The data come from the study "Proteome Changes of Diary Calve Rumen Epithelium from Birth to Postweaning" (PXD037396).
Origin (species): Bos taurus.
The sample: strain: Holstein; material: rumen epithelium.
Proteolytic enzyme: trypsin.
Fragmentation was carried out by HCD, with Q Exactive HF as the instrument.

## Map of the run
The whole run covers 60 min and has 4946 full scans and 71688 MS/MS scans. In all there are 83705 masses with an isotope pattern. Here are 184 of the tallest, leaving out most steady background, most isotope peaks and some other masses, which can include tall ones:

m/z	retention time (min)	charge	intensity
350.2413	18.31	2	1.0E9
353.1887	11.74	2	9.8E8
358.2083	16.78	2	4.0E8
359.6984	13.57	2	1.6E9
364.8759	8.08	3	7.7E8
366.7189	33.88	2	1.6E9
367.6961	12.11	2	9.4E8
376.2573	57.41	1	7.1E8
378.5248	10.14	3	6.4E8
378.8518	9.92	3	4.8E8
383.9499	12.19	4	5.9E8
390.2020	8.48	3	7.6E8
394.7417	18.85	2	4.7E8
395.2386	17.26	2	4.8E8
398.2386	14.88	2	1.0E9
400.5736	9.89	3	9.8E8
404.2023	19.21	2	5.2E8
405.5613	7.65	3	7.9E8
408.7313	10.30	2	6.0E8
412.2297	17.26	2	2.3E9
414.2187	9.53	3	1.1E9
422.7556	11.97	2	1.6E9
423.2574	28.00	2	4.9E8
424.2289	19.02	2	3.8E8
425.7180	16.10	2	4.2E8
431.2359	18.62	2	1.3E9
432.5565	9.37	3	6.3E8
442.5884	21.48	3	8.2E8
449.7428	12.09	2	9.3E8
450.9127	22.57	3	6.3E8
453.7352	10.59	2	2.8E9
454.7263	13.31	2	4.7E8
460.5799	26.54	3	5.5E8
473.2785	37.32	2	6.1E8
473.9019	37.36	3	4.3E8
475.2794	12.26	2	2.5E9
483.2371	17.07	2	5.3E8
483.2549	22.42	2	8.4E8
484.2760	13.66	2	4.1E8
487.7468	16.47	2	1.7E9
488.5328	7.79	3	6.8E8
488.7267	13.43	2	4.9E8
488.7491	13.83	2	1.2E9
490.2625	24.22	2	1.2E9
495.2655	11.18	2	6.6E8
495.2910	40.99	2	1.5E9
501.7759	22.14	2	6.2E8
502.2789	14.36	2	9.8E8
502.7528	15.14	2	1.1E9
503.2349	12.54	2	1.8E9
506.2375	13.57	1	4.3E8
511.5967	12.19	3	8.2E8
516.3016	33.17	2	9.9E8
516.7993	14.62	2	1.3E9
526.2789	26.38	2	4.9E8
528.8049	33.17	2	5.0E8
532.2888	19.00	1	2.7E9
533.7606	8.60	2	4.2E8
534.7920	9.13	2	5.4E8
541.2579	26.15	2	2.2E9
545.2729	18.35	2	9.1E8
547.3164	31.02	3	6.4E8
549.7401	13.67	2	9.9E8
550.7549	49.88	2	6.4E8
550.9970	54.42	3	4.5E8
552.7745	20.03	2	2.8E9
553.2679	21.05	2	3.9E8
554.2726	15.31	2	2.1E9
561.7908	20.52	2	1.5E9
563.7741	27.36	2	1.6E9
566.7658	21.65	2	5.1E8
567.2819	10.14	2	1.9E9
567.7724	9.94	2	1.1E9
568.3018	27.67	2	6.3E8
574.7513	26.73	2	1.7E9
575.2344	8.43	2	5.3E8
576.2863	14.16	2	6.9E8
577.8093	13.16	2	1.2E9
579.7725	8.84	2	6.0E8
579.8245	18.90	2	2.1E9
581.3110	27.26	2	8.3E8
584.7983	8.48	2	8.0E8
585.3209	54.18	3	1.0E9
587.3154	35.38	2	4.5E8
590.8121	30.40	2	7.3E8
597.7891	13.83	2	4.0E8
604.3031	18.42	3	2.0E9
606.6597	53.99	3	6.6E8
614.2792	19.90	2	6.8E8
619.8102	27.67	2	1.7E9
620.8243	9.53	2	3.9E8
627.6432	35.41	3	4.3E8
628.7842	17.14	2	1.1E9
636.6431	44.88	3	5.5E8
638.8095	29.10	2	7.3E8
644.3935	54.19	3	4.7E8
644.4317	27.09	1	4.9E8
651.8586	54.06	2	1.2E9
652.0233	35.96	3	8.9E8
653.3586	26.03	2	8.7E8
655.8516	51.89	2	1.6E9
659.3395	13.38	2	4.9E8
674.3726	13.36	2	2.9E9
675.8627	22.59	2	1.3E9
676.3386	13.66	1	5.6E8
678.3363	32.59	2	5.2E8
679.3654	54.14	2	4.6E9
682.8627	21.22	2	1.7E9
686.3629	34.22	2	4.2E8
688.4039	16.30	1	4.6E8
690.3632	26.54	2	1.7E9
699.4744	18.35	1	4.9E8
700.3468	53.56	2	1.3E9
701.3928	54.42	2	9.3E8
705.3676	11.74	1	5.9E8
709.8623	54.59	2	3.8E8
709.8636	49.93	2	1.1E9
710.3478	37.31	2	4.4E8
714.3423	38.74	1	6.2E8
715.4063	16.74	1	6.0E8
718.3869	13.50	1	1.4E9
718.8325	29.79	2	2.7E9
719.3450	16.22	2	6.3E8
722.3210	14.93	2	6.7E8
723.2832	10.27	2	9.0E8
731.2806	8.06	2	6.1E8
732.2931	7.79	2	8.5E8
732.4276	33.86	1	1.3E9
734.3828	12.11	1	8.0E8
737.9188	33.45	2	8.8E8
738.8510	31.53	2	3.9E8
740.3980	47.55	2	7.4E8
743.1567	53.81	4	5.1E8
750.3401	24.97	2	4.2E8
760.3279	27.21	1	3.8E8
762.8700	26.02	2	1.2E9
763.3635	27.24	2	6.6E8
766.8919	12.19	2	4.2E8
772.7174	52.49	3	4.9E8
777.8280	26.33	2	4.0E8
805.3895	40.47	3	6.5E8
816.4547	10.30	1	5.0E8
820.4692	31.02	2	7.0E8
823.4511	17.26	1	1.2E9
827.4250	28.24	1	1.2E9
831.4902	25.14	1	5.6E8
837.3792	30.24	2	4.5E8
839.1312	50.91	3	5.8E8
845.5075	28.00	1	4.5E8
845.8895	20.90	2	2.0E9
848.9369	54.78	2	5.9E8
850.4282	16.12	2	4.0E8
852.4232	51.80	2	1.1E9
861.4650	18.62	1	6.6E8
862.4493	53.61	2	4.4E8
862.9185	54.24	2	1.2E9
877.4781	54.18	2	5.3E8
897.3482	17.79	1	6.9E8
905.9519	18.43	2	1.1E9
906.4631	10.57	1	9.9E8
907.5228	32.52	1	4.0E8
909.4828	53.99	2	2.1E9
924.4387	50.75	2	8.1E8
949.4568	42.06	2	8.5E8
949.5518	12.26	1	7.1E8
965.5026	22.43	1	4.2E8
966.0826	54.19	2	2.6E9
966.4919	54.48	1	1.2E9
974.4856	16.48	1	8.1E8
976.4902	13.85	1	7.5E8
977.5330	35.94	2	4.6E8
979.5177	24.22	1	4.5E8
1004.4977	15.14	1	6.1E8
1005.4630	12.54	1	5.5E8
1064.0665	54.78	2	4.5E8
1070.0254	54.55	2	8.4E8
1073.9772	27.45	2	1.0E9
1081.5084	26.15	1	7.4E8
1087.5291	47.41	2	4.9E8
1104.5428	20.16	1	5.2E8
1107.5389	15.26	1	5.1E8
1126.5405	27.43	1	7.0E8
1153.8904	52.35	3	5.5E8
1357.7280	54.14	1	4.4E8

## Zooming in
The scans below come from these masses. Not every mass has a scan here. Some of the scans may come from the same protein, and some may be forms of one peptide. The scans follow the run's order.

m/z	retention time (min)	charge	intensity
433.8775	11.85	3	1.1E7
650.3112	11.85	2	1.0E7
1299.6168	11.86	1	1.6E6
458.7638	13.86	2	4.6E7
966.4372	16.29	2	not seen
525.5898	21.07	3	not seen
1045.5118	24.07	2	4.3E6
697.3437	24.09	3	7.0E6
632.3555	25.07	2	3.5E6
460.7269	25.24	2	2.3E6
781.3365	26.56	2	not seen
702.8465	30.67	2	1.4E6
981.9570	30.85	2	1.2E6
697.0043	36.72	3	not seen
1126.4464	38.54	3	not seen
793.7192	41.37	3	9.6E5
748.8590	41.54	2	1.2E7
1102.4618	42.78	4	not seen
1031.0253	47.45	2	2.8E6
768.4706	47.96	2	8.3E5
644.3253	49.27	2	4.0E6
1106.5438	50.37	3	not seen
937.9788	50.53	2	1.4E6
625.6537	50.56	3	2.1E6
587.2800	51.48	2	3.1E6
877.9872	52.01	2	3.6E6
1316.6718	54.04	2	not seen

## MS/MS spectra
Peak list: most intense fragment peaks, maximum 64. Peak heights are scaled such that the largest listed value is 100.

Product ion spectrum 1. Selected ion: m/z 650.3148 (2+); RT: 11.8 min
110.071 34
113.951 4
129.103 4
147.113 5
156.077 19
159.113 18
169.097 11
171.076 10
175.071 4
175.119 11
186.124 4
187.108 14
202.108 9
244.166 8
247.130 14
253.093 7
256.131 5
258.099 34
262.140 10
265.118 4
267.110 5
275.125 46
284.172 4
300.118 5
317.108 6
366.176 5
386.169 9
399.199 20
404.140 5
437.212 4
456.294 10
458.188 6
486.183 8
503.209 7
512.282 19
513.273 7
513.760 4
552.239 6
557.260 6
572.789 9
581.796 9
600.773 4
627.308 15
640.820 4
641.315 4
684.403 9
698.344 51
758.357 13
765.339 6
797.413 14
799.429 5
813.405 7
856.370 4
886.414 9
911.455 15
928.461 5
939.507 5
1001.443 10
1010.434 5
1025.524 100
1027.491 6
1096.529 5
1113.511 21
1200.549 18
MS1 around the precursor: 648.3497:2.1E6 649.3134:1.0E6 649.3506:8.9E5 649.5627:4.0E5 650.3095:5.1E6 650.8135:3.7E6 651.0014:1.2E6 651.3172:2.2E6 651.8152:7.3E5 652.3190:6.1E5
Candidates:
1) VSSDNVADLHDK (99%)
Source protein: Proteasome subunit beta type-5 (PSMB5, Q32KL2)
Interpreted peaks:
147.113 → y(1)
262.140 → y(2)
399.199 → y(3)
512.282 → y(4)
627.308 → y(5)
698.344 → y(6)
797.413 → y(7)
911.455 → y(8)
1113.511 → y(10)
557.260 → y(10)^2+
1200.549 → y(11)
600.773 → y(11)^2+
187.108 → b(2)
503.209 → b(5)
129.103 → y(1)-18
169.097 → b(2)-18
256.131 → b(3)-18
486.183 → b(5)-17
159.113 → a(2)
317.108 → internal SDN
366.176 → internal DLH
404.140 → internal SSDN
437.212 → internal ADLH
110.071 → immonium H

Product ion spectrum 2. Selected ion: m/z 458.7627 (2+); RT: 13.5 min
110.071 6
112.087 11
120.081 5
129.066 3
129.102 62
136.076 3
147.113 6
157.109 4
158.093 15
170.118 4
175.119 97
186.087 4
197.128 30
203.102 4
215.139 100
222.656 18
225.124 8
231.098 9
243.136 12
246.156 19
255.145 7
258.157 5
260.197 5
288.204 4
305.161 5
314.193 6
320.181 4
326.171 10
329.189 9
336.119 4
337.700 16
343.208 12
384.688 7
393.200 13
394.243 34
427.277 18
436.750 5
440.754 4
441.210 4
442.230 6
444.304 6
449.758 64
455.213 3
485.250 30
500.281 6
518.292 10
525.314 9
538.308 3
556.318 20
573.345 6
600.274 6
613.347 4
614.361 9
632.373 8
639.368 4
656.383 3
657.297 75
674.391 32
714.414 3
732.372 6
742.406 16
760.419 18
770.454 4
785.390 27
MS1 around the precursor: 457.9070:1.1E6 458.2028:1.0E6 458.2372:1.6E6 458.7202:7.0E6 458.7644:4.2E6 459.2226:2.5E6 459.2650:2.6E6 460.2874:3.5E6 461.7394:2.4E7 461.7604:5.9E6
Candidates: no confident match

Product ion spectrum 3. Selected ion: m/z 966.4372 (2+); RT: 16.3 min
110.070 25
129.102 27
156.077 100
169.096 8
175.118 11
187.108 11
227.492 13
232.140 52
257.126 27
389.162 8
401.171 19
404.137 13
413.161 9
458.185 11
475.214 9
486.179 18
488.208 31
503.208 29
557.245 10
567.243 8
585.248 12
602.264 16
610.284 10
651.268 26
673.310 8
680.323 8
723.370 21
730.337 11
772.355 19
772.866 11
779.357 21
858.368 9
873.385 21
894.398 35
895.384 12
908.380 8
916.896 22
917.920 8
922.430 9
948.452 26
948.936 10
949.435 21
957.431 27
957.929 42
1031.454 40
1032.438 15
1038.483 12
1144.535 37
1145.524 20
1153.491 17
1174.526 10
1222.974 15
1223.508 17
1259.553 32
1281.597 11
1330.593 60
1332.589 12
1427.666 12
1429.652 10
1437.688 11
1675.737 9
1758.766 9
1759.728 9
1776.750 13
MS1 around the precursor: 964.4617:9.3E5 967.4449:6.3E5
Compared with scan 1, this peptide measures about 632.24 Da heavier. The peaks in common include scan 1's b(2) and b(5). Shifted by that mass: scan 1's y(1) to 779.357 (y(7) here), y(2) to 894.398 (y(8) here), y(3) to 1031.454 (y(9) here), y(4) to 1144.535 (y(10) here), y(5) to 1259.553 (y(11) here).
Candidates:
1) VSSDNVADLHDKYSGSTH (99%)
Source protein: Proteasome subunit beta type-5 (PSMB5, Q32KL2)
Interpreted peaks:
156.077 → y(1)
257.126 → y(2)
401.171 → y(4)
488.208 → y(5)
651.268 → y(6)
779.357 → y(7)
894.398 → y(8)
1031.454 → y(9)
1144.535 → y(10)
1259.553 → y(11)
1330.593 → y(12)
1429.652 → y(13)
772.355 → y(14)^2+
873.385 → y(16)^2+
916.896 → y(17)^2+
187.108 → b(2)
389.162 → b(4)
503.208 → b(5)
602.264 → b(6)
673.310 → b(7)
1038.483 → b(10)
1153.491 → b(11)
1281.597 → b(12)
1675.737 → b(16)
908.380 → y(17)-17^2+
169.096 → b(2)-18
486.179 → b(5)-17
585.248 → b(6)-17
1427.666 → b(13)-17
1758.766 → b(17)-18
475.214 → a(5)
957.431 → p-18^2+
957.929 → p-17^2+
404.137 → internal SSDN
110.070 → immonium H

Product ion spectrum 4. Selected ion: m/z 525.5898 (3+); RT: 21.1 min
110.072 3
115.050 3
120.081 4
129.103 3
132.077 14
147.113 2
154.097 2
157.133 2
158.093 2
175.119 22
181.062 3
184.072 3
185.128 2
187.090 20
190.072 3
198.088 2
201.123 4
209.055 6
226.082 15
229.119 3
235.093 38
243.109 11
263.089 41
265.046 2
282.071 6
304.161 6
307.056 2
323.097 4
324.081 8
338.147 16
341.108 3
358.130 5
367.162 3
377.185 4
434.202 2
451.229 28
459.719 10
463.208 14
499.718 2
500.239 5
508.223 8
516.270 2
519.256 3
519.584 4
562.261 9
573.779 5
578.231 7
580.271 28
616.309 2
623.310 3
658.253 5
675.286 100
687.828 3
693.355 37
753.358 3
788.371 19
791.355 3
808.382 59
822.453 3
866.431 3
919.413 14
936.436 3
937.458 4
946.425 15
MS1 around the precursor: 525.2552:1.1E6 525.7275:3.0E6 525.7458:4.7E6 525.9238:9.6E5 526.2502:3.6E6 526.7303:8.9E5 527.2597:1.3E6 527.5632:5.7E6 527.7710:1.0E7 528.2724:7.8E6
Candidates:
1) QAEVFPDRDHFGR with an M+1 precursor (40%)
2) KNNDIAMMHLEMK (15%)
3) something unlisted (45%)
More than one peptide fits the precursor and some of the fragments.
Interpreted peaks, assuming the first:
175.119 → y(1)
516.270 → y(4)
500.239 → y(8)^2+
573.779 → y(9)^2+
623.310 → y(10)^2+
687.828 → y(11)^2+
158.093 → y(1)-17
519.256 → p-18^3+
519.584 → p-17^3+
110.072 → immonium H
120.081 → immonium F
Likely co-fragmented peptide: NQDLEFER (2+, m/z 525.75): b(2) 243.109, y(2) 304.161, y(3) 451.229, y(4) 580.271, y(5) 693.355, y(6) 808.382, y(7) 936.436

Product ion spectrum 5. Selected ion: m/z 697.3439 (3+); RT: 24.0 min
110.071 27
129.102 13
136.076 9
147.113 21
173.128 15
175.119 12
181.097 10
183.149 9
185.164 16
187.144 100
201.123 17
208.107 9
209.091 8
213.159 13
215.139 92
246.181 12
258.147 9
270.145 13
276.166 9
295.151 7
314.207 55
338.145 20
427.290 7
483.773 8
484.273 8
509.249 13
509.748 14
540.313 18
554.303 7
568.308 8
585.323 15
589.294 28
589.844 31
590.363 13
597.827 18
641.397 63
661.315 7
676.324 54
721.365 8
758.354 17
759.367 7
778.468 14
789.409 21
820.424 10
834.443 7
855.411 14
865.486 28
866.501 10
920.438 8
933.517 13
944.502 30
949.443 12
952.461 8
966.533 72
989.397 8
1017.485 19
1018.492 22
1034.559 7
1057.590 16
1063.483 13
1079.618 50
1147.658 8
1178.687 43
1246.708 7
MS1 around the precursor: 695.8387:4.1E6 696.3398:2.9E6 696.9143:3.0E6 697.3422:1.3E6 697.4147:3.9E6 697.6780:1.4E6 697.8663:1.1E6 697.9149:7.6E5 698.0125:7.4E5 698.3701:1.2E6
Candidates:
1) KEDIVLNSQNC[+57.0215]ISPSETR (90%)
Source protein: Uridylate-specific endoribonuclease (ENDOU, A6QLQ8)
Interpreted peaks:
175.119 → y(1)
276.166 → y(2)
589.294 → y(5)
295.151 → y(5)^2+
676.324 → y(6)
789.409 → y(7)
949.443 → y(8)
1063.483 → y(9)
258.147 → b(2)
585.323 → b(5)
Likely co-fragmented peptide: TIVITSHPGQIVK (2+, m/z 696.91): y(1) 147.113, b(2) 215.139, y(2) 246.181, b(3) 314.207, b(4) 427.290, y(6) 641.397, y(8) 865.486, y(9) 966.533, b(10) 1034.559, y(10) 1079.618, y(11) 1178.687, b(12) 1246.708

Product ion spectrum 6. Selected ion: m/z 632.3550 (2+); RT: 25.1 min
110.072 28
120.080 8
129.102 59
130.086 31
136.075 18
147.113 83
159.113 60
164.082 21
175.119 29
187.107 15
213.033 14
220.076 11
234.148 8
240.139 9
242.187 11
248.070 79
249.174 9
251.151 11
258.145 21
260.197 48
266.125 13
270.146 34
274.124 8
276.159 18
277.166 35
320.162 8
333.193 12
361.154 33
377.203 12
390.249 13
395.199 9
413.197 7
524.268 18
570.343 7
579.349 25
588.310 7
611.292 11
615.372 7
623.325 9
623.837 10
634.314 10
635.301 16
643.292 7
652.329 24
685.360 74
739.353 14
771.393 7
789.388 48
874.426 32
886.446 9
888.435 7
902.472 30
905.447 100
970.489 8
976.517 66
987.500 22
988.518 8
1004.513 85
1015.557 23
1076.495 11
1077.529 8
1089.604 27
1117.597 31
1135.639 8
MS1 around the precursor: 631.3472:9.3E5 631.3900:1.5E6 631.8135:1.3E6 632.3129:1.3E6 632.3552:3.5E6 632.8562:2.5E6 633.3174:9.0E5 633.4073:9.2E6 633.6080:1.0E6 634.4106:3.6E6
Candidates:
1) RTIAQDYGVLK (99%)
Source protein: Peroxiredoxin-1 (PRDX1, Q5E947)
Interpreted peaks:
147.113 → y(1)
260.197 → y(2)
579.349 → y(5)
570.343 → b(5)
685.360 → b(6)
905.447 → b(8)
1004.513 → b(9)
1117.597 → b(10)
129.102 → y(1)-18
130.086 → y(1)-17
242.187 → y(2)-18
1089.604 → y(10)-18
987.500 → b(9)-17
976.517 → a(9)
623.837 → p-17^2+
320.162 → internal YGV
136.075 → immonium Y

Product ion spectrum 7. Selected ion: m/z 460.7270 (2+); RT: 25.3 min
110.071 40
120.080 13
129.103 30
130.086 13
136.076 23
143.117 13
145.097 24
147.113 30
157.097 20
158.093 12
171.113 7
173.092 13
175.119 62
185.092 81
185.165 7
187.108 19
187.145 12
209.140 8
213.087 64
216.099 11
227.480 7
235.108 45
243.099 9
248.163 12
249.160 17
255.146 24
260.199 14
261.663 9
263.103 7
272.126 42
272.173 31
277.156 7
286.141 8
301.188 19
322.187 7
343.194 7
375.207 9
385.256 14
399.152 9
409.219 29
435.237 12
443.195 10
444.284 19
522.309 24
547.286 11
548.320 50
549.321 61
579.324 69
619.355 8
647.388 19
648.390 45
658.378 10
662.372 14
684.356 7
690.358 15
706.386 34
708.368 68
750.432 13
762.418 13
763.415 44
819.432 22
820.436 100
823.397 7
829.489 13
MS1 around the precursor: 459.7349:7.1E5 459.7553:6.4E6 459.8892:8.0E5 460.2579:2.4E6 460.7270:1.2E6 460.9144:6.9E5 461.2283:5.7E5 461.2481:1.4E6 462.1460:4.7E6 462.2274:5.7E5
Candidates:
1) [+26.0157]-ADEGISFR (85%)
2) something unlisted (15%)
Source protein: Peroxiredoxin-1 (PRDX1, Q5E947)
Interpreted peaks:
175.119 → y(1)
322.187 → y(2)
409.219 → y(3)
522.309 → y(4)
579.324 → y(5)
708.368 → y(6)
823.397 → y(7)
213.087 → b(2)
399.152 → b(4)
158.093 → y(1)-17
690.358 → y(6)-18
185.092 → a(2)
120.080 → immonium F

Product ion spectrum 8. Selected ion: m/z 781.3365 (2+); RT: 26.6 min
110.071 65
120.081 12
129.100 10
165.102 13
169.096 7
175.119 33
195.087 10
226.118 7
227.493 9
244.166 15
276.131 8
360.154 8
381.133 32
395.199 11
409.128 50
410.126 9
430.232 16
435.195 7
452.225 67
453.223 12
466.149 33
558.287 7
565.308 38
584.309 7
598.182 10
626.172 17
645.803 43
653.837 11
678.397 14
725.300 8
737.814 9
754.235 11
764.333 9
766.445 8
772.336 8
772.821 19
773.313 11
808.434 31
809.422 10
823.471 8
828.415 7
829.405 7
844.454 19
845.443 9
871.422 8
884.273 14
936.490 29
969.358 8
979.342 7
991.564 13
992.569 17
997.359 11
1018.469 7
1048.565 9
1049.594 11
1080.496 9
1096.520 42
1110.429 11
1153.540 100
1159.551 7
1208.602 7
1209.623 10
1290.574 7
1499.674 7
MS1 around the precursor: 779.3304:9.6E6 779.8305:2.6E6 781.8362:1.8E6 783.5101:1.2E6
Candidates:
1) C[+39.9949]KHGC[+57.0215]QNELGGYR (40%)
2) something unlisted (60%)
Source protein: Fibrillin 3 (FBN3, F1MZD0), if the peptide is right
Interpreted peaks:
175.119 → y(1)
395.199 → y(3)
452.225 → y(4)
565.308 → y(5)
997.359 → b(8)
435.195 → y(4)-17
979.342 → b(8)-18
772.336 → p-18^2+
772.821 → p-17^2+
110.071 → immonium H

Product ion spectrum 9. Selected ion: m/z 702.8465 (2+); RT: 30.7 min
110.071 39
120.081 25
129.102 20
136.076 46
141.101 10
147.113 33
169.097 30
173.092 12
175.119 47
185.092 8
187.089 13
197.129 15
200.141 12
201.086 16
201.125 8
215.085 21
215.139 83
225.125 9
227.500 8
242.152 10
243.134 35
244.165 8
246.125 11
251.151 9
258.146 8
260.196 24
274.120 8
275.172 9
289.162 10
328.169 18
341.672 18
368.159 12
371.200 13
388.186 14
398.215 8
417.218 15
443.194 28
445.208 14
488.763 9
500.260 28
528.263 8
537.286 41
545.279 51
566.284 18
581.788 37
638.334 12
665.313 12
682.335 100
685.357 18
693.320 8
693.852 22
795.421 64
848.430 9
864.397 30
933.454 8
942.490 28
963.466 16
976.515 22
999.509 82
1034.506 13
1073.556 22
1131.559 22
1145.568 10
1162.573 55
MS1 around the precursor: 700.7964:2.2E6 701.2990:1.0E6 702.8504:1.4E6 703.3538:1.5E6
Candidates:
1) ELYGFLHQQNR (90%)
Source protein: Uridylate-specific endoribonuclease (ENDOU, A6QLQ8)
Interpreted peaks:
175.119 → y(1)
289.162 → y(2)
417.218 → y(3)
545.279 → y(4)
682.335 → y(5)
341.672 → y(5)^2+
795.421 → y(6)
398.215 → y(6)^2+
942.490 → y(7)
999.509 → y(8)
500.260 → y(8)^2+
1162.573 → y(9)
581.788 → y(9)^2+
638.334 → y(10)^2+
243.134 → b(2)
665.313 → y(5)-17
225.125 → b(2)-18
388.186 → b(3)-18
445.208 → b(4)-18
215.139 → a(2)
693.852 → p-18^2+
251.151 → internal LH
368.159 → internal YGF
110.071 → immonium H
120.081 → immonium F
136.076 → immonium Y

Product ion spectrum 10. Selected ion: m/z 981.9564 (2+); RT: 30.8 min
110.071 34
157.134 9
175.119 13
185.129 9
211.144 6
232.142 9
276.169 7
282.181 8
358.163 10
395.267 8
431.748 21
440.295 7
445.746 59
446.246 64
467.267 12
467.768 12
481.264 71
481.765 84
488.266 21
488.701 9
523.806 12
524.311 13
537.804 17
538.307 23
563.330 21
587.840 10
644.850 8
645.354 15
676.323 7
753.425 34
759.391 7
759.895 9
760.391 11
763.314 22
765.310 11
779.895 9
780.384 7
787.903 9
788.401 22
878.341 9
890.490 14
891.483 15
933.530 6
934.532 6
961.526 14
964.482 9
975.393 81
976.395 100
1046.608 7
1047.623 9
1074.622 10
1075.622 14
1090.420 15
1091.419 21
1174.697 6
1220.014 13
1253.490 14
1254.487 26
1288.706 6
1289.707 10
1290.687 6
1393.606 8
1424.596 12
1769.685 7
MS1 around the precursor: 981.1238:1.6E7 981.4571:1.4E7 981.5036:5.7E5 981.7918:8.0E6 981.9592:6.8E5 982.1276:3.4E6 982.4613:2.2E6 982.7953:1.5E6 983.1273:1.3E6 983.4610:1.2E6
Candidates:
1) EDIVLN[+0.9840]SQNC[+57.0215]ISPSETR (20%)
2) MARAGSSSGDAAAGERAGGAGR (15%)
3) EDIVLNSQN[+0.9840]C[+57.0215]ISPSETR (10%)
4) something unlisted (55%)
Source protein: Uridylate-specific endoribonuclease (ENDOU, A6QLQ8), if the peptide is right
Interpreted peaks, assuming the first:
175.119 → y(1)
276.169 → y(2)
676.323 → y(6)
1393.606 → y(12)
358.163 → b(3)

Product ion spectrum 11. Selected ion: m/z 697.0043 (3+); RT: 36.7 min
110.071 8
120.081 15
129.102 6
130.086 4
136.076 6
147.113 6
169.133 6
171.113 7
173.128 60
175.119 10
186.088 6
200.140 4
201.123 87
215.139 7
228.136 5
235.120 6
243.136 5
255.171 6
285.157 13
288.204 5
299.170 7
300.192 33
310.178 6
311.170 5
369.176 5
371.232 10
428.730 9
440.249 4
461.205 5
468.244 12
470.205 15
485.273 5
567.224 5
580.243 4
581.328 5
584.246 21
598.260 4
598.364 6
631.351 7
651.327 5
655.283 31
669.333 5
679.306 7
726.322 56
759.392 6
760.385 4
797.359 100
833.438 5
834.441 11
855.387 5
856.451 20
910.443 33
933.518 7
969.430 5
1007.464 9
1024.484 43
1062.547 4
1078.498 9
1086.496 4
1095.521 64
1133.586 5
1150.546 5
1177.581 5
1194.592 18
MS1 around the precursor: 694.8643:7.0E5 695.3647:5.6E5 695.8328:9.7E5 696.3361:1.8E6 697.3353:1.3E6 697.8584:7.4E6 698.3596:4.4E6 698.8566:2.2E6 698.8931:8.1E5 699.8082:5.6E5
Candidates:
1) FTAENHEVSAFPQDVEIR (90%)
Source protein: Xylulose kinase (XYLB, A0ABI0NLG3)
Interpreted peaks:
175.119 → y(1)
288.204 → y(2)
631.351 → y(5)
759.392 → y(6)
856.451 → y(7)
428.730 → y(7)^2+
1086.496 → b(10)
110.071 → immonium H
120.081 → immonium F

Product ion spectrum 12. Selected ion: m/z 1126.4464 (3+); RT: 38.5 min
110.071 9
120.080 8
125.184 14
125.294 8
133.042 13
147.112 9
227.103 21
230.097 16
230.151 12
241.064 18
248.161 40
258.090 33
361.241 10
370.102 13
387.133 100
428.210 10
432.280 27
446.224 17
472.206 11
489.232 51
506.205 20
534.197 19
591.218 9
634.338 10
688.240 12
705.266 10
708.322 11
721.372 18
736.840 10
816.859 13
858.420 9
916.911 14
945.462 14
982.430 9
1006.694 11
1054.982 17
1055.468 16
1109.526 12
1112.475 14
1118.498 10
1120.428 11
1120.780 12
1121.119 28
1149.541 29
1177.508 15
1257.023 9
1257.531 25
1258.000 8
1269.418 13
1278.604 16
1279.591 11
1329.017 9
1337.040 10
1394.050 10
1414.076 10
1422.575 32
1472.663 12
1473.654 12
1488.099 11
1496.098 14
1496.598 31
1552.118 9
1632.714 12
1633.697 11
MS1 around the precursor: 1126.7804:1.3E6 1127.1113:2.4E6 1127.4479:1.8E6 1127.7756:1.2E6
Candidates:
1) C[+57.0215]PEFGNC[+57.0215]C[+57.0215]EDFESLC[+57.0215]GHEGFSHSSDAITK (99%)
Source protein: Uridylate-specific endoribonuclease (ENDOU, A6QLQ8)
Interpreted peaks:
147.112 → y(1)
248.161 → y(2)
361.241 → y(3)
432.280 → y(4)
634.338 → y(6)
721.372 → y(7)
858.420 → y(8)
945.462 → y(9)
1149.541 → y(11)
1278.604 → y(12)
708.322 → y(13)^2+
1472.663 → y(14)
736.840 → y(14)^2+
1632.714 → y(15)
816.859 → y(15)^2+
916.911 → y(17)^2+
1054.982 → y(19)^2+
1112.475 → y(20)^2+
1257.023 → y(22)^2+
1337.040 → y(23)^2+
1394.050 → y(24)^2+
1422.575 → y(25)^2+
1496.098 → y(26)^2+
258.090 → b(2)
387.133 → b(3)
534.197 → b(4)
591.218 → b(5)
705.266 → b(6)
1269.418 → b(10)
230.151 → y(2)-18
1414.076 → y(25)-17^2+
1552.118 → y(27)-17^2+
688.240 → b(6)-17
133.042 → a(1)
230.097 → a(2)
506.205 → a(4)
1120.428 → p-18^3+
1120.780 → p-17^3+
227.103 → internal PE
110.071 → immonium H
120.080 → immonium F
1121.119 → p-17^3+ isotope
1257.531 → y(22)^2+ isotope
1473.654 → y(14) isotope
1496.598 → y(26)^2+ isotope

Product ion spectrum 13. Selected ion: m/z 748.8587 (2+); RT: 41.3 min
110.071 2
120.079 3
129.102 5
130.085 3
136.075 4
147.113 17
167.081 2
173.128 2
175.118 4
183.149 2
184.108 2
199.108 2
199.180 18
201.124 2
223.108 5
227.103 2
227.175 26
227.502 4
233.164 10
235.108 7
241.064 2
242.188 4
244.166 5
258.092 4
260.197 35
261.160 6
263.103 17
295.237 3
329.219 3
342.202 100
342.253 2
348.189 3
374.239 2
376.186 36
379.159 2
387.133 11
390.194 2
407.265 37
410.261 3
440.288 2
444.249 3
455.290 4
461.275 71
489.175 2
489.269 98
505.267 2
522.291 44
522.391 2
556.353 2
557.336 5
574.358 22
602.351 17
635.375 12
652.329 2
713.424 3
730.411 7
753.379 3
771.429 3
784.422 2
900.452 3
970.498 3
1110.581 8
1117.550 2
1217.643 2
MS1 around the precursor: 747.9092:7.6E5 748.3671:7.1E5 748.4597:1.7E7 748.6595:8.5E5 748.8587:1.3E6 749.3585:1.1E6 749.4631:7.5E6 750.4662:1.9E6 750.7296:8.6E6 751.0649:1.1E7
Candidates:
1) C[+57.0215]PEPLFTYVNEK (99%)
Source protein: Uridylate-specific endoribonuclease (ENDOU, A6QLQ8)
Interpreted peaks:
147.113 → y(1)
390.194 → y(3)
489.269 → y(4)
652.329 → y(5)
753.379 → y(6)
900.452 → y(7)
1110.581 → y(9)
258.092 → b(2)
387.133 → b(3)
129.102 → y(1)-18
130.085 → y(1)-17
120.079 → immonium F
136.075 → immonium Y

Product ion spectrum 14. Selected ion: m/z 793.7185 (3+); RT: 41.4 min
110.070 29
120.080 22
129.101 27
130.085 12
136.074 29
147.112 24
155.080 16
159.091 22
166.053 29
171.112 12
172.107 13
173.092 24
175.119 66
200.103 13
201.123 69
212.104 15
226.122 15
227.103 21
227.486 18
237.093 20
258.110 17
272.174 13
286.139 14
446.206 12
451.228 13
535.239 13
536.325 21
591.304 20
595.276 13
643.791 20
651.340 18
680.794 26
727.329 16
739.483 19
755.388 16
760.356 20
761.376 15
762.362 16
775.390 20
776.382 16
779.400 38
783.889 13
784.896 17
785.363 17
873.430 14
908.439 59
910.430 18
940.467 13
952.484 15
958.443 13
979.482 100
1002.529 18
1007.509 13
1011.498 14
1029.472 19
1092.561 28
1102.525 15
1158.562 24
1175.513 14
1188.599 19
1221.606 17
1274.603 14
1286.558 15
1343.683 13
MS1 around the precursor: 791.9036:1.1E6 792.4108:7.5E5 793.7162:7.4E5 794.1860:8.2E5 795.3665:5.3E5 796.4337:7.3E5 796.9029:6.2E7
Candidates:
1) ATGRGEHFTAQ[+0.9840]ELAEQDTFLR with an M+1 precursor (85%)
2) something unlisted (15%)
Source protein: Uridylate-specific endoribonuclease (ENDOU, A6QLQ8)
Interpreted peaks:
175.119 → y(1)
536.325 → y(4)
651.340 → y(5)
779.400 → y(6)
908.439 → y(7)
979.482 → y(8)
1092.561 → y(9)
1221.606 → y(10)
173.092 → b(2)
1286.558 → b(12)
643.791 → b(12)^2+
1102.525 → b(20)^2+
446.206 → y(7)-17^2+
155.080 → b(2)-18
212.104 → b(3)-18
727.329 → b(14)-17^2+
110.070 → immonium H
120.080 → immonium F

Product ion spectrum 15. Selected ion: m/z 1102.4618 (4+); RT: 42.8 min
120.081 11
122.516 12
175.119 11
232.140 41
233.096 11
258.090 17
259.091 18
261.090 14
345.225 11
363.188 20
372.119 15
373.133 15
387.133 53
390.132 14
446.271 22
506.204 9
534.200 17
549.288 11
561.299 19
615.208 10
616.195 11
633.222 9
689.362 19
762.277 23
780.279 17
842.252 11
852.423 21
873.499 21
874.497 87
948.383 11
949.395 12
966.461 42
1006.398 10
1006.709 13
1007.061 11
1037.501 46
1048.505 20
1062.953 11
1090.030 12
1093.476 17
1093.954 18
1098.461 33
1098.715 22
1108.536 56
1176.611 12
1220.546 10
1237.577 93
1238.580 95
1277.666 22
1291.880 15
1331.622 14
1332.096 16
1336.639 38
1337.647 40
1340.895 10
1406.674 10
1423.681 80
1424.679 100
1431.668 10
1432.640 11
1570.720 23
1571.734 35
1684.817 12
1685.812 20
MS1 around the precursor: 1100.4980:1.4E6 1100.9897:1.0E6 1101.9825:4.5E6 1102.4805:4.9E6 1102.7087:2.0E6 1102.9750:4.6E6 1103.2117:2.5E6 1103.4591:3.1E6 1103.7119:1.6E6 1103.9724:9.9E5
Against scan 12, the neutral mass is about 1029.50 Da heavier. Shared peaks include that scan's b(2), b(3) and b(4). Moved by the same mass, divided by the ion's charge: scan 12's y(1) to 1176.611 (y(10) here), y(2) to 1277.666 (y(11) here), y(15)^2+ to 1331.622 (y(24)^2+ here), y(17)^2+ to 1431.668 (y(26)^2+ here).
Candidates:
1) C[+57.0215]PEFGNC[+57.0215]C[+57.0215]EDFESLC[+57.0215]GHEGFSHSSDAITKEELQSVSEK (90%)
Source protein: Uridylate-specific endoribonuclease (ENDOU, A6QLQ8)
Interpreted peaks:
363.188 → y(3)
549.288 → y(5)
1048.505 → y(9)
1176.611 → y(10)
1277.666 → y(11)
1090.030 → y(20)^2+
1331.622 → y(24)^2+
1431.668 → y(26)^2+
1291.880 → y(34)^3+
1340.895 → y(35)^3+
258.090 → b(2)
387.133 → b(3)
534.200 → b(4)
506.204 → a(4)
120.081 → immonium F
Likely co-fragmented peptide: EMEENFSVEAANYQDTIGR (2+, m/z 1101.98): y(1) 175.119, y(2) 232.140, b(2) 261.090, y(3) 345.225, b(3) 390.132, y(4) 446.271, y(5) 561.299, b(5) 633.222, y(6) 689.362, y(7) 852.423, y(8) 966.461, y(9) 1037.501, y(10) 1108.536, y(11) 1237.577, y(13) 1423.681

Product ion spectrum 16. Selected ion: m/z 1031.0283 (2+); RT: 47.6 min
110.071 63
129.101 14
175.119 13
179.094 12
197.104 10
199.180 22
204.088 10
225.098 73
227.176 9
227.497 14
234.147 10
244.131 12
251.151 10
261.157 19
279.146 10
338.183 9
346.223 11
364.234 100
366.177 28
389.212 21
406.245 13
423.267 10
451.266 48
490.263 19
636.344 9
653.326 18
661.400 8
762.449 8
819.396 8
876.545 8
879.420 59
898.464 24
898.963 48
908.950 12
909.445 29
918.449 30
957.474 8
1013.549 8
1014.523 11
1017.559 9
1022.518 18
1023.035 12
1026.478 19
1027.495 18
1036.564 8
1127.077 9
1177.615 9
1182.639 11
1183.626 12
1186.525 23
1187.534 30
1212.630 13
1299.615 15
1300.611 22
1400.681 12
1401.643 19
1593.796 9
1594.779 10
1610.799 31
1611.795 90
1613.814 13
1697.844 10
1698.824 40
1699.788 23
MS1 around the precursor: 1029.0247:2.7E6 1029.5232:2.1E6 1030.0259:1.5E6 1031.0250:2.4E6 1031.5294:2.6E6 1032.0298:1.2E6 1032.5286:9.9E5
Candidates:
1) IIHSPLTIC[+57.0215]FPEYTGANK (99%)
Source protein: Guanine nucleotide-binding protein G(i) subunit alpha-2 (GNAI2, F6RQC9)
Interpreted peaks:
261.157 → y(2)
389.212 → y(4)
490.263 → y(5)
653.326 → y(6)
879.420 → y(8)
1026.478 → y(9)
1186.525 → y(10)
1299.615 → y(11)
1610.799 → y(14)
1697.844 → y(15)
227.176 → b(2)
364.234 → b(3)
451.266 → b(4)
661.400 → b(6)
762.449 → b(7)
1182.639 → b(10)
129.101 → y(1)-18
244.131 → y(2)-17
908.950 → y(16)-18^2+
909.445 → y(16)-17^2+
346.223 → b(3)-18
1017.559 → b(9)-18
199.180 → a(2)
1022.518 → p-17^2+
197.104 → internal HS-28
225.098 → internal HS
251.151 → internal IH
338.183 → internal IHS
110.071 → immonium H
1187.534 → y(10) isotope
1300.611 → y(11) isotope

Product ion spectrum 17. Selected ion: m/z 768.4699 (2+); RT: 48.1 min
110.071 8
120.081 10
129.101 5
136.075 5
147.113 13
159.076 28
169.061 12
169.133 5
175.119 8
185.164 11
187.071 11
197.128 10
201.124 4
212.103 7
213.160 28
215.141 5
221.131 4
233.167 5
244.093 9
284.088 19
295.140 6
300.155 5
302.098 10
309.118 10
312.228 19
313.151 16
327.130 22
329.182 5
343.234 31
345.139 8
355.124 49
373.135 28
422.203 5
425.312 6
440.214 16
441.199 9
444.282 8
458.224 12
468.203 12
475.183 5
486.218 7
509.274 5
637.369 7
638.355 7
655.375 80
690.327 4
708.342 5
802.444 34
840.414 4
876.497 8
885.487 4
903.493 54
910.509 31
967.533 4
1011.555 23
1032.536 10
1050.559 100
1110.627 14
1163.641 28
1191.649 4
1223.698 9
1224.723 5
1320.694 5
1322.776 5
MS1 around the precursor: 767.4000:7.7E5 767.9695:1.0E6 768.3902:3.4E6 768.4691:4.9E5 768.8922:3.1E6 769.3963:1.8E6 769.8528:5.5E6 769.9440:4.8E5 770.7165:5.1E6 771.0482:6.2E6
Candidates:
1) LVVLVTPQVSNPLR with an M+1 precursor (90%)
Source protein: glycogenin glucosyltransferase (GYG2, A0AAA9T9L5)
Interpreted peaks:
175.119 → y(1)
910.509 → y(8)
1011.555 → y(9)
1110.627 → y(10)
1223.698 → y(11)
1322.776 → y(12)
213.160 → b(2)
312.228 → b(3)
425.312 → b(4)
185.164 → a(2)

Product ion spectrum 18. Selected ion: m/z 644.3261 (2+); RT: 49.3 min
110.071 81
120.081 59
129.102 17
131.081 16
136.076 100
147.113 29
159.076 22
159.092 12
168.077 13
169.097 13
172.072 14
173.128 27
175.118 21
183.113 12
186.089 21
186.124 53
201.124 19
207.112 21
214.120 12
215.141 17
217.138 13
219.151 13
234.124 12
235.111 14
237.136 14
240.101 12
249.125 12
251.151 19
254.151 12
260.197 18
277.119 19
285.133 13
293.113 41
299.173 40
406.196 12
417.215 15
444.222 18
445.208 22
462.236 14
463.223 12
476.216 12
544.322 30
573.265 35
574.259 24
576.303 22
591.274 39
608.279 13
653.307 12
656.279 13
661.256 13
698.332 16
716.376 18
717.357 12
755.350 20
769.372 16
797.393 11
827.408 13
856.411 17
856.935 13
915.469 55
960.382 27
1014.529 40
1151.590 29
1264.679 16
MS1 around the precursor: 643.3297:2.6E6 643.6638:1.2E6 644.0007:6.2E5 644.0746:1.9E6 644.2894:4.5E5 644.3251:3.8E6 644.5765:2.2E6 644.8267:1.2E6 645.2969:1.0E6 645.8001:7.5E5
Candidates: unidentified

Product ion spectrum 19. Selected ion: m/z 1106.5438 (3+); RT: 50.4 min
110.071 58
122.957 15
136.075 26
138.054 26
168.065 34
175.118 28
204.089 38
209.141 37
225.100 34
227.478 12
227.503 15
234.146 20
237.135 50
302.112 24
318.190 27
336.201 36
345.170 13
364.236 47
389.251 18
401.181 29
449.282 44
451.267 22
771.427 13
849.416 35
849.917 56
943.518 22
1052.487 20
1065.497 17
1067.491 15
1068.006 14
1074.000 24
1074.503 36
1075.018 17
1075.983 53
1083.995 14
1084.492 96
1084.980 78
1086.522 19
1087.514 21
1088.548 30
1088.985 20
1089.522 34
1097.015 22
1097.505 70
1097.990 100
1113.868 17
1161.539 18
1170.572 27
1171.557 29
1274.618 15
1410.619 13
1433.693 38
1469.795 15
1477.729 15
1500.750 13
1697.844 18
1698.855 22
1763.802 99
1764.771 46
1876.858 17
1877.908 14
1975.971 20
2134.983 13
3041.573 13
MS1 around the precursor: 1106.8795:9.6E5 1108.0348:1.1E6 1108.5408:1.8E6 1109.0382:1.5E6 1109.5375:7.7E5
Candidates:
1) IIHSPLTIC[+57.0215]FPEYTGANKYDEAASYIQSK with an M+1 precursor (60%)
2) something unlisted (40%)
Source protein: Guanine nucleotide-binding protein G(i) subunit alpha-2 (GNAI2, F6RQC9), if the peptide is right
Interpreted peaks:
234.146 → y(2)
1068.006 → y(19)^2+
1433.693 → y(25)^2+
364.236 → b(3)
451.267 → b(4)
110.071 → immonium H
136.075 → immonium Y

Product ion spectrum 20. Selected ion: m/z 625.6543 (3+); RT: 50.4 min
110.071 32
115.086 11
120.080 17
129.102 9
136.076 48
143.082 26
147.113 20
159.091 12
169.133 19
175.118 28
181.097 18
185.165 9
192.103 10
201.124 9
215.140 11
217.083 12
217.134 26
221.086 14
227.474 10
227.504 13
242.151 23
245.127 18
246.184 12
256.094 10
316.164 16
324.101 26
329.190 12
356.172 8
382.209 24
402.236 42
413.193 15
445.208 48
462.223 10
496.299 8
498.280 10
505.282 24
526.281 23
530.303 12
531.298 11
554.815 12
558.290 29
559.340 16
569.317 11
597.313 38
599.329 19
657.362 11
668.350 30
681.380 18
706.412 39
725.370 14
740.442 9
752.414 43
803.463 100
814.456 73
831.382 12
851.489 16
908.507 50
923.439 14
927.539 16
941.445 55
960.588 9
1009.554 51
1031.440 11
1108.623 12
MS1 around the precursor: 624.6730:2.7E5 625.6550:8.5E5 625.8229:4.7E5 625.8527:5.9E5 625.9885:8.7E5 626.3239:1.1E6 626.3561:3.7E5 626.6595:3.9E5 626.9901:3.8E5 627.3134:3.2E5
Candidates:
1) AFHGLAAGTDMPFAEIVK (99%)
Source protein: Xylulose kinase (XYLB, A0ABI0NLG3)
Interpreted peaks:
147.113 → y(1)
246.184 → y(2)
559.340 → y(5)
706.412 → y(6)
803.463 → y(7)
402.236 → y(7)^2+
356.172 → b(3)
413.193 → b(4)
526.281 → b(5)
597.313 → b(6)
668.350 → b(7)
725.370 → b(8)
941.445 → b(10)
129.102 → y(1)-18
923.439 → b(10)-18
462.223 → b(10)-18^2+
498.280 → a(5)
569.317 → a(6)
242.151 → internal GLA
316.164 → internal PFA
445.208 → internal PFAE
558.290 → internal PFAEI
657.362 → internal PFAEIV
110.071 → immonium H
120.080 → immonium F

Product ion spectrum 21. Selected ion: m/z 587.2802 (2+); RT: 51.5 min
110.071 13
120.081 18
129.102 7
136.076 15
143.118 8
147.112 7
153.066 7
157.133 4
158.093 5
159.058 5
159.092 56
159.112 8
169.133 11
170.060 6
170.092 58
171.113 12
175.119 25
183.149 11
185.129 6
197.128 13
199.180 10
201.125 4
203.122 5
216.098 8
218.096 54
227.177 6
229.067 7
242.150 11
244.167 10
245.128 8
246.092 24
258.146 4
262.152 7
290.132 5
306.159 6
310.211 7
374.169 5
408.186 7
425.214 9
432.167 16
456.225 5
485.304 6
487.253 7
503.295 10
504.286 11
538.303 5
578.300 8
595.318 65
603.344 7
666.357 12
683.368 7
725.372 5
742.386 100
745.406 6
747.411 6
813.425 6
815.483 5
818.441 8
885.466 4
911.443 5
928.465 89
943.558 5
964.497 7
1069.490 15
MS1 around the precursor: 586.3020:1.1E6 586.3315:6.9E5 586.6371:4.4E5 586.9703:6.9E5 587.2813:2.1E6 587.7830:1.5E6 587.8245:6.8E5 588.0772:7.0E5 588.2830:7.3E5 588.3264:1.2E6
Candidates:
1) NMWFGLYSR (99%)
Source protein: Uridylate-specific endoribonuclease (ENDOU, A6QLQ8)
Interpreted peaks:
175.119 → y(1)
262.152 → y(2)
425.214 → y(3)
538.303 → y(4)
595.318 → y(5)
742.386 → y(6)
928.465 → y(7)
246.092 → b(2)
432.167 → b(3)
158.093 → y(1)-17
245.128 → y(2)-17
408.186 → y(3)-17
578.300 → y(5)-17
725.372 → y(6)-17
911.443 → y(7)-17
456.225 → y(7)-17^2+
229.067 → b(2)-17
218.096 → a(2)
143.118 → internal GL-28
171.113 → internal GL
120.081 → immonium F
136.076 → immonium Y
159.092 → immonium W

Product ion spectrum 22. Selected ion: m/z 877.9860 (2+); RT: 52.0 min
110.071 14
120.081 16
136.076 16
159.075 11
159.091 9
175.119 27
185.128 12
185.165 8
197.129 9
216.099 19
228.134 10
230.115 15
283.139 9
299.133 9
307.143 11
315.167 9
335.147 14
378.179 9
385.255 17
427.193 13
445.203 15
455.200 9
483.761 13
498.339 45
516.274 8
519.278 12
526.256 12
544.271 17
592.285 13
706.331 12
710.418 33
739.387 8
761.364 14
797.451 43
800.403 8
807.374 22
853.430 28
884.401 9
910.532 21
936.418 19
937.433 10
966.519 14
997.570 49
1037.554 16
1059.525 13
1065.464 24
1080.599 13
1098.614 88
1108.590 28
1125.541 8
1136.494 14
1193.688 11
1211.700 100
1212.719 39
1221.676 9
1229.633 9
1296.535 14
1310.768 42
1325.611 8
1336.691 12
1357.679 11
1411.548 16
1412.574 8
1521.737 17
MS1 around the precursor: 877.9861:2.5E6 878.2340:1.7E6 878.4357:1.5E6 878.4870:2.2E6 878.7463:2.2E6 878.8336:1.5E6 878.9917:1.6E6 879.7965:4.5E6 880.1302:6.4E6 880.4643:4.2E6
Candidates:
1) TGASQVLTSLSPDLPLR (99%)
Source protein: Xylulose kinase (XYLB, A0ABI0NLG3)
Interpreted peaks:
175.119 → y(1)
385.255 → y(3)
498.339 → y(4)
710.418 → y(6)
797.451 → y(7)
910.532 → y(8)
997.570 → y(9)
1098.614 → y(10)
1211.700 → y(11)
1310.768 → y(12)
159.075 → b(2)
230.115 → b(3)
445.203 → b(5)
544.271 → b(6)
1080.599 → y(10)-18
1193.688 → y(11)-18
299.133 → b(4)-18
427.193 → b(5)-18
526.256 → b(6)-18
516.274 → a(6)
216.099 → internal SQ
228.134 → internal QV
315.167 → internal SQV
Likely co-fragmented peptide: DWRPALNLAALDC[+57.0215]AEETNSAVC[+57.0215]R (3+, m/z 878.09): y(2) 335.147, y(5) 592.285, y(6) 706.331, b(6) 739.387, y(7) 807.374, b(7) 853.430, y(8) 936.418, b(8) 966.519, b(9) 1037.554, y(9) 1065.464, b(10) 1108.590, y(10) 1136.494, b(11) 1221.676, y(11) 1296.535, b(12) 1336.691, y(12) 1411.548

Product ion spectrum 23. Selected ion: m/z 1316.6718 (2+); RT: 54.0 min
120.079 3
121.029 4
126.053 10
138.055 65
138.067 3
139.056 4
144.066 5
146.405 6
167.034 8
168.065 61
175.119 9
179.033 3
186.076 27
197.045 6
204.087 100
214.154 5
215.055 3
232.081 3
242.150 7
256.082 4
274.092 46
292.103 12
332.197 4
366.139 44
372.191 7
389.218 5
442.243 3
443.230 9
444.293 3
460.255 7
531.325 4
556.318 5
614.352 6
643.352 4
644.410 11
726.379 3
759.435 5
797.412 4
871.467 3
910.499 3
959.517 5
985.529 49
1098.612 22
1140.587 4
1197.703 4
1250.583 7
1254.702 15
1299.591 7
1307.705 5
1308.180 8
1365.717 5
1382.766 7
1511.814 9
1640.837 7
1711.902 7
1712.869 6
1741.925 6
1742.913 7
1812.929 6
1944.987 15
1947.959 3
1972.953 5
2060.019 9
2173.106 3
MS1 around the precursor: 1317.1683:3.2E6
Candidates:
1) QLFALSC[+57.0215]TAEEQGVLPEDLSGVIR (99%)
Source protein: Guanine nucleotide-binding protein G(i) subunit alpha-2 (GNAI2, F6RQC9)
Interpreted peaks:
175.119 → y(1)
444.293 → y(4)
531.325 → y(5)
644.410 → y(6)
759.435 → y(7)
985.529 → y(9)
1098.612 → y(10)
1254.702 → y(12)
1382.766 → y(13)
1511.814 → y(14)
1640.837 → y(15)
1711.902 → y(16)
1812.929 → y(17)
1972.953 → y(18)
2060.019 → y(19)
2173.106 → y(20)
242.150 → b(2)
389.218 → b(3)
460.255 → b(4)
1250.583 → b(11)
1365.717 → y(13)-17
372.191 → b(3)-17
442.243 → b(4)-18
443.230 → b(4)-17
556.318 → b(5)-17
643.352 → b(6)-17
214.154 → a(2)
332.197 → internal LFA
120.079 → immonium F

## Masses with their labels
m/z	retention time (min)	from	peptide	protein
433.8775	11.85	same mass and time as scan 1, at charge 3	VSSDNVADLHDK	PSMB5
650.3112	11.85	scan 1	VSSDNVADLHDK	PSMB5
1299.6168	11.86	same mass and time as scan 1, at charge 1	VSSDNVADLHDK	PSMB5
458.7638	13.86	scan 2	unlabelled	-
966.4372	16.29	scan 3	VSSDNVADLHDKYSGSTH	PSMB5
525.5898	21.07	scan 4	QAEVFPDRDHFGR with an M+1 precursor (only a guess)	-
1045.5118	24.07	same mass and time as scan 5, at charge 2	KEDIVLNSQNC[+57.0215]ISPSETR	ENDOU
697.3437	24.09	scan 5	KEDIVLNSQNC[+57.0215]ISPSETR	ENDOU
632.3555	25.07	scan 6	RTIAQDYGVLK	PRDX1
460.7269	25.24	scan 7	[+26.0157]-ADEGISFR	PRDX1
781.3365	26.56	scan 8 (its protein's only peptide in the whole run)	C[+39.9949]KHGC[+57.0215]QNELGGYR (only a guess)	FBN3, if the peptide is right (rests on one peptide)
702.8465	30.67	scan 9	ELYGFLHQQNR	ENDOU
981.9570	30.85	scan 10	EDIVLN[+0.9840]SQNC[+57.0215]ISPSETR (only a guess)	ENDOU, if the peptide is right
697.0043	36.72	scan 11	FTAENHEVSAFPQDVEIR	XYLB
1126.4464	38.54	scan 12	C[+57.0215]PEFGNC[+57.0215]C[+57.0215]EDFESLC[+57.0215]GHEGFSHSSDAITK	ENDOU
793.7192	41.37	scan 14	ATGRGEHFTAQ[+0.9840]ELAEQDTFLR with an M+1 precursor	ENDOU
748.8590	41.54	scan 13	C[+57.0215]PEPLFTYVNEK	ENDOU
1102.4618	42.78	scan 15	C[+57.0215]PEFGNC[+57.0215]C[+57.0215]EDFESLC[+57.0215]GHEGFSHSSDAITKEELQSVSEK	ENDOU
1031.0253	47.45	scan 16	IIHSPLTIC[+57.0215]FPEYTGANK	GNAI2
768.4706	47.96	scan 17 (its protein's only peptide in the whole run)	LVVLVTPQVSNPLR with an M+1 precursor	GYG2 (rests on one peptide)
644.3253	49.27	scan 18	unlabelled	-
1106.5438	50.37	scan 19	IIHSPLTIC[+57.0215]FPEYTGANKYDEAASYIQSK with an M+1 precursor (uncertain)	GNAI2, if the peptide is right
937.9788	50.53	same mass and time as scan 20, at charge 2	AFHGLAAGTDMPFAEIVK	XYLB
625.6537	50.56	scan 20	AFHGLAAGTDMPFAEIVK	XYLB
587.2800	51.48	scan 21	NMWFGLYSR	ENDOU
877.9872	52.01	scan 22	TGASQVLTSLSPDLPLR	XYLB
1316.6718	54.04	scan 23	QLFALSC[+57.0215]TAEEQGVLPEDLSGVIR	GNAI2

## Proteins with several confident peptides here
- Scans 1 and 3: 2 peptides of Proteasome subunit beta type-5 (PSMB5, Q32KL2). These scans cover residues 246-263 of its 263 residues.
- Scans 5, 9, 12, 13, 14, 15 and 21: 7 peptides of Uridylate-specific endoribonuclease (ENDOU, A6QLQ8). These scans cover residues 112-149, 160-177, 183-194, 214-234, 244-254 and 267-275 of its 413 residues. Scan 10 may belong here too.
- Scans 6 and 7: 2 peptides of Peroxiredoxin-1 (PRDX1, Q5E947). These scans cover residues 110-128 of its 199 residues.
- Scans 11, 20 and 22: 3 peptides of Xylulose kinase (XYLB, A0ABI0NLG3). These scans cover residues 106-122, 392-409 and 477-494 of its 536 residues.
- Scans 16 and 23: 2 peptides of Guanine nucleotide-binding protein G(i) subunit alpha-2 (GNAI2, F6RQC9). These scans cover residues 187-210 and 360-377 of its 436 residues. Scan 19 may belong here too.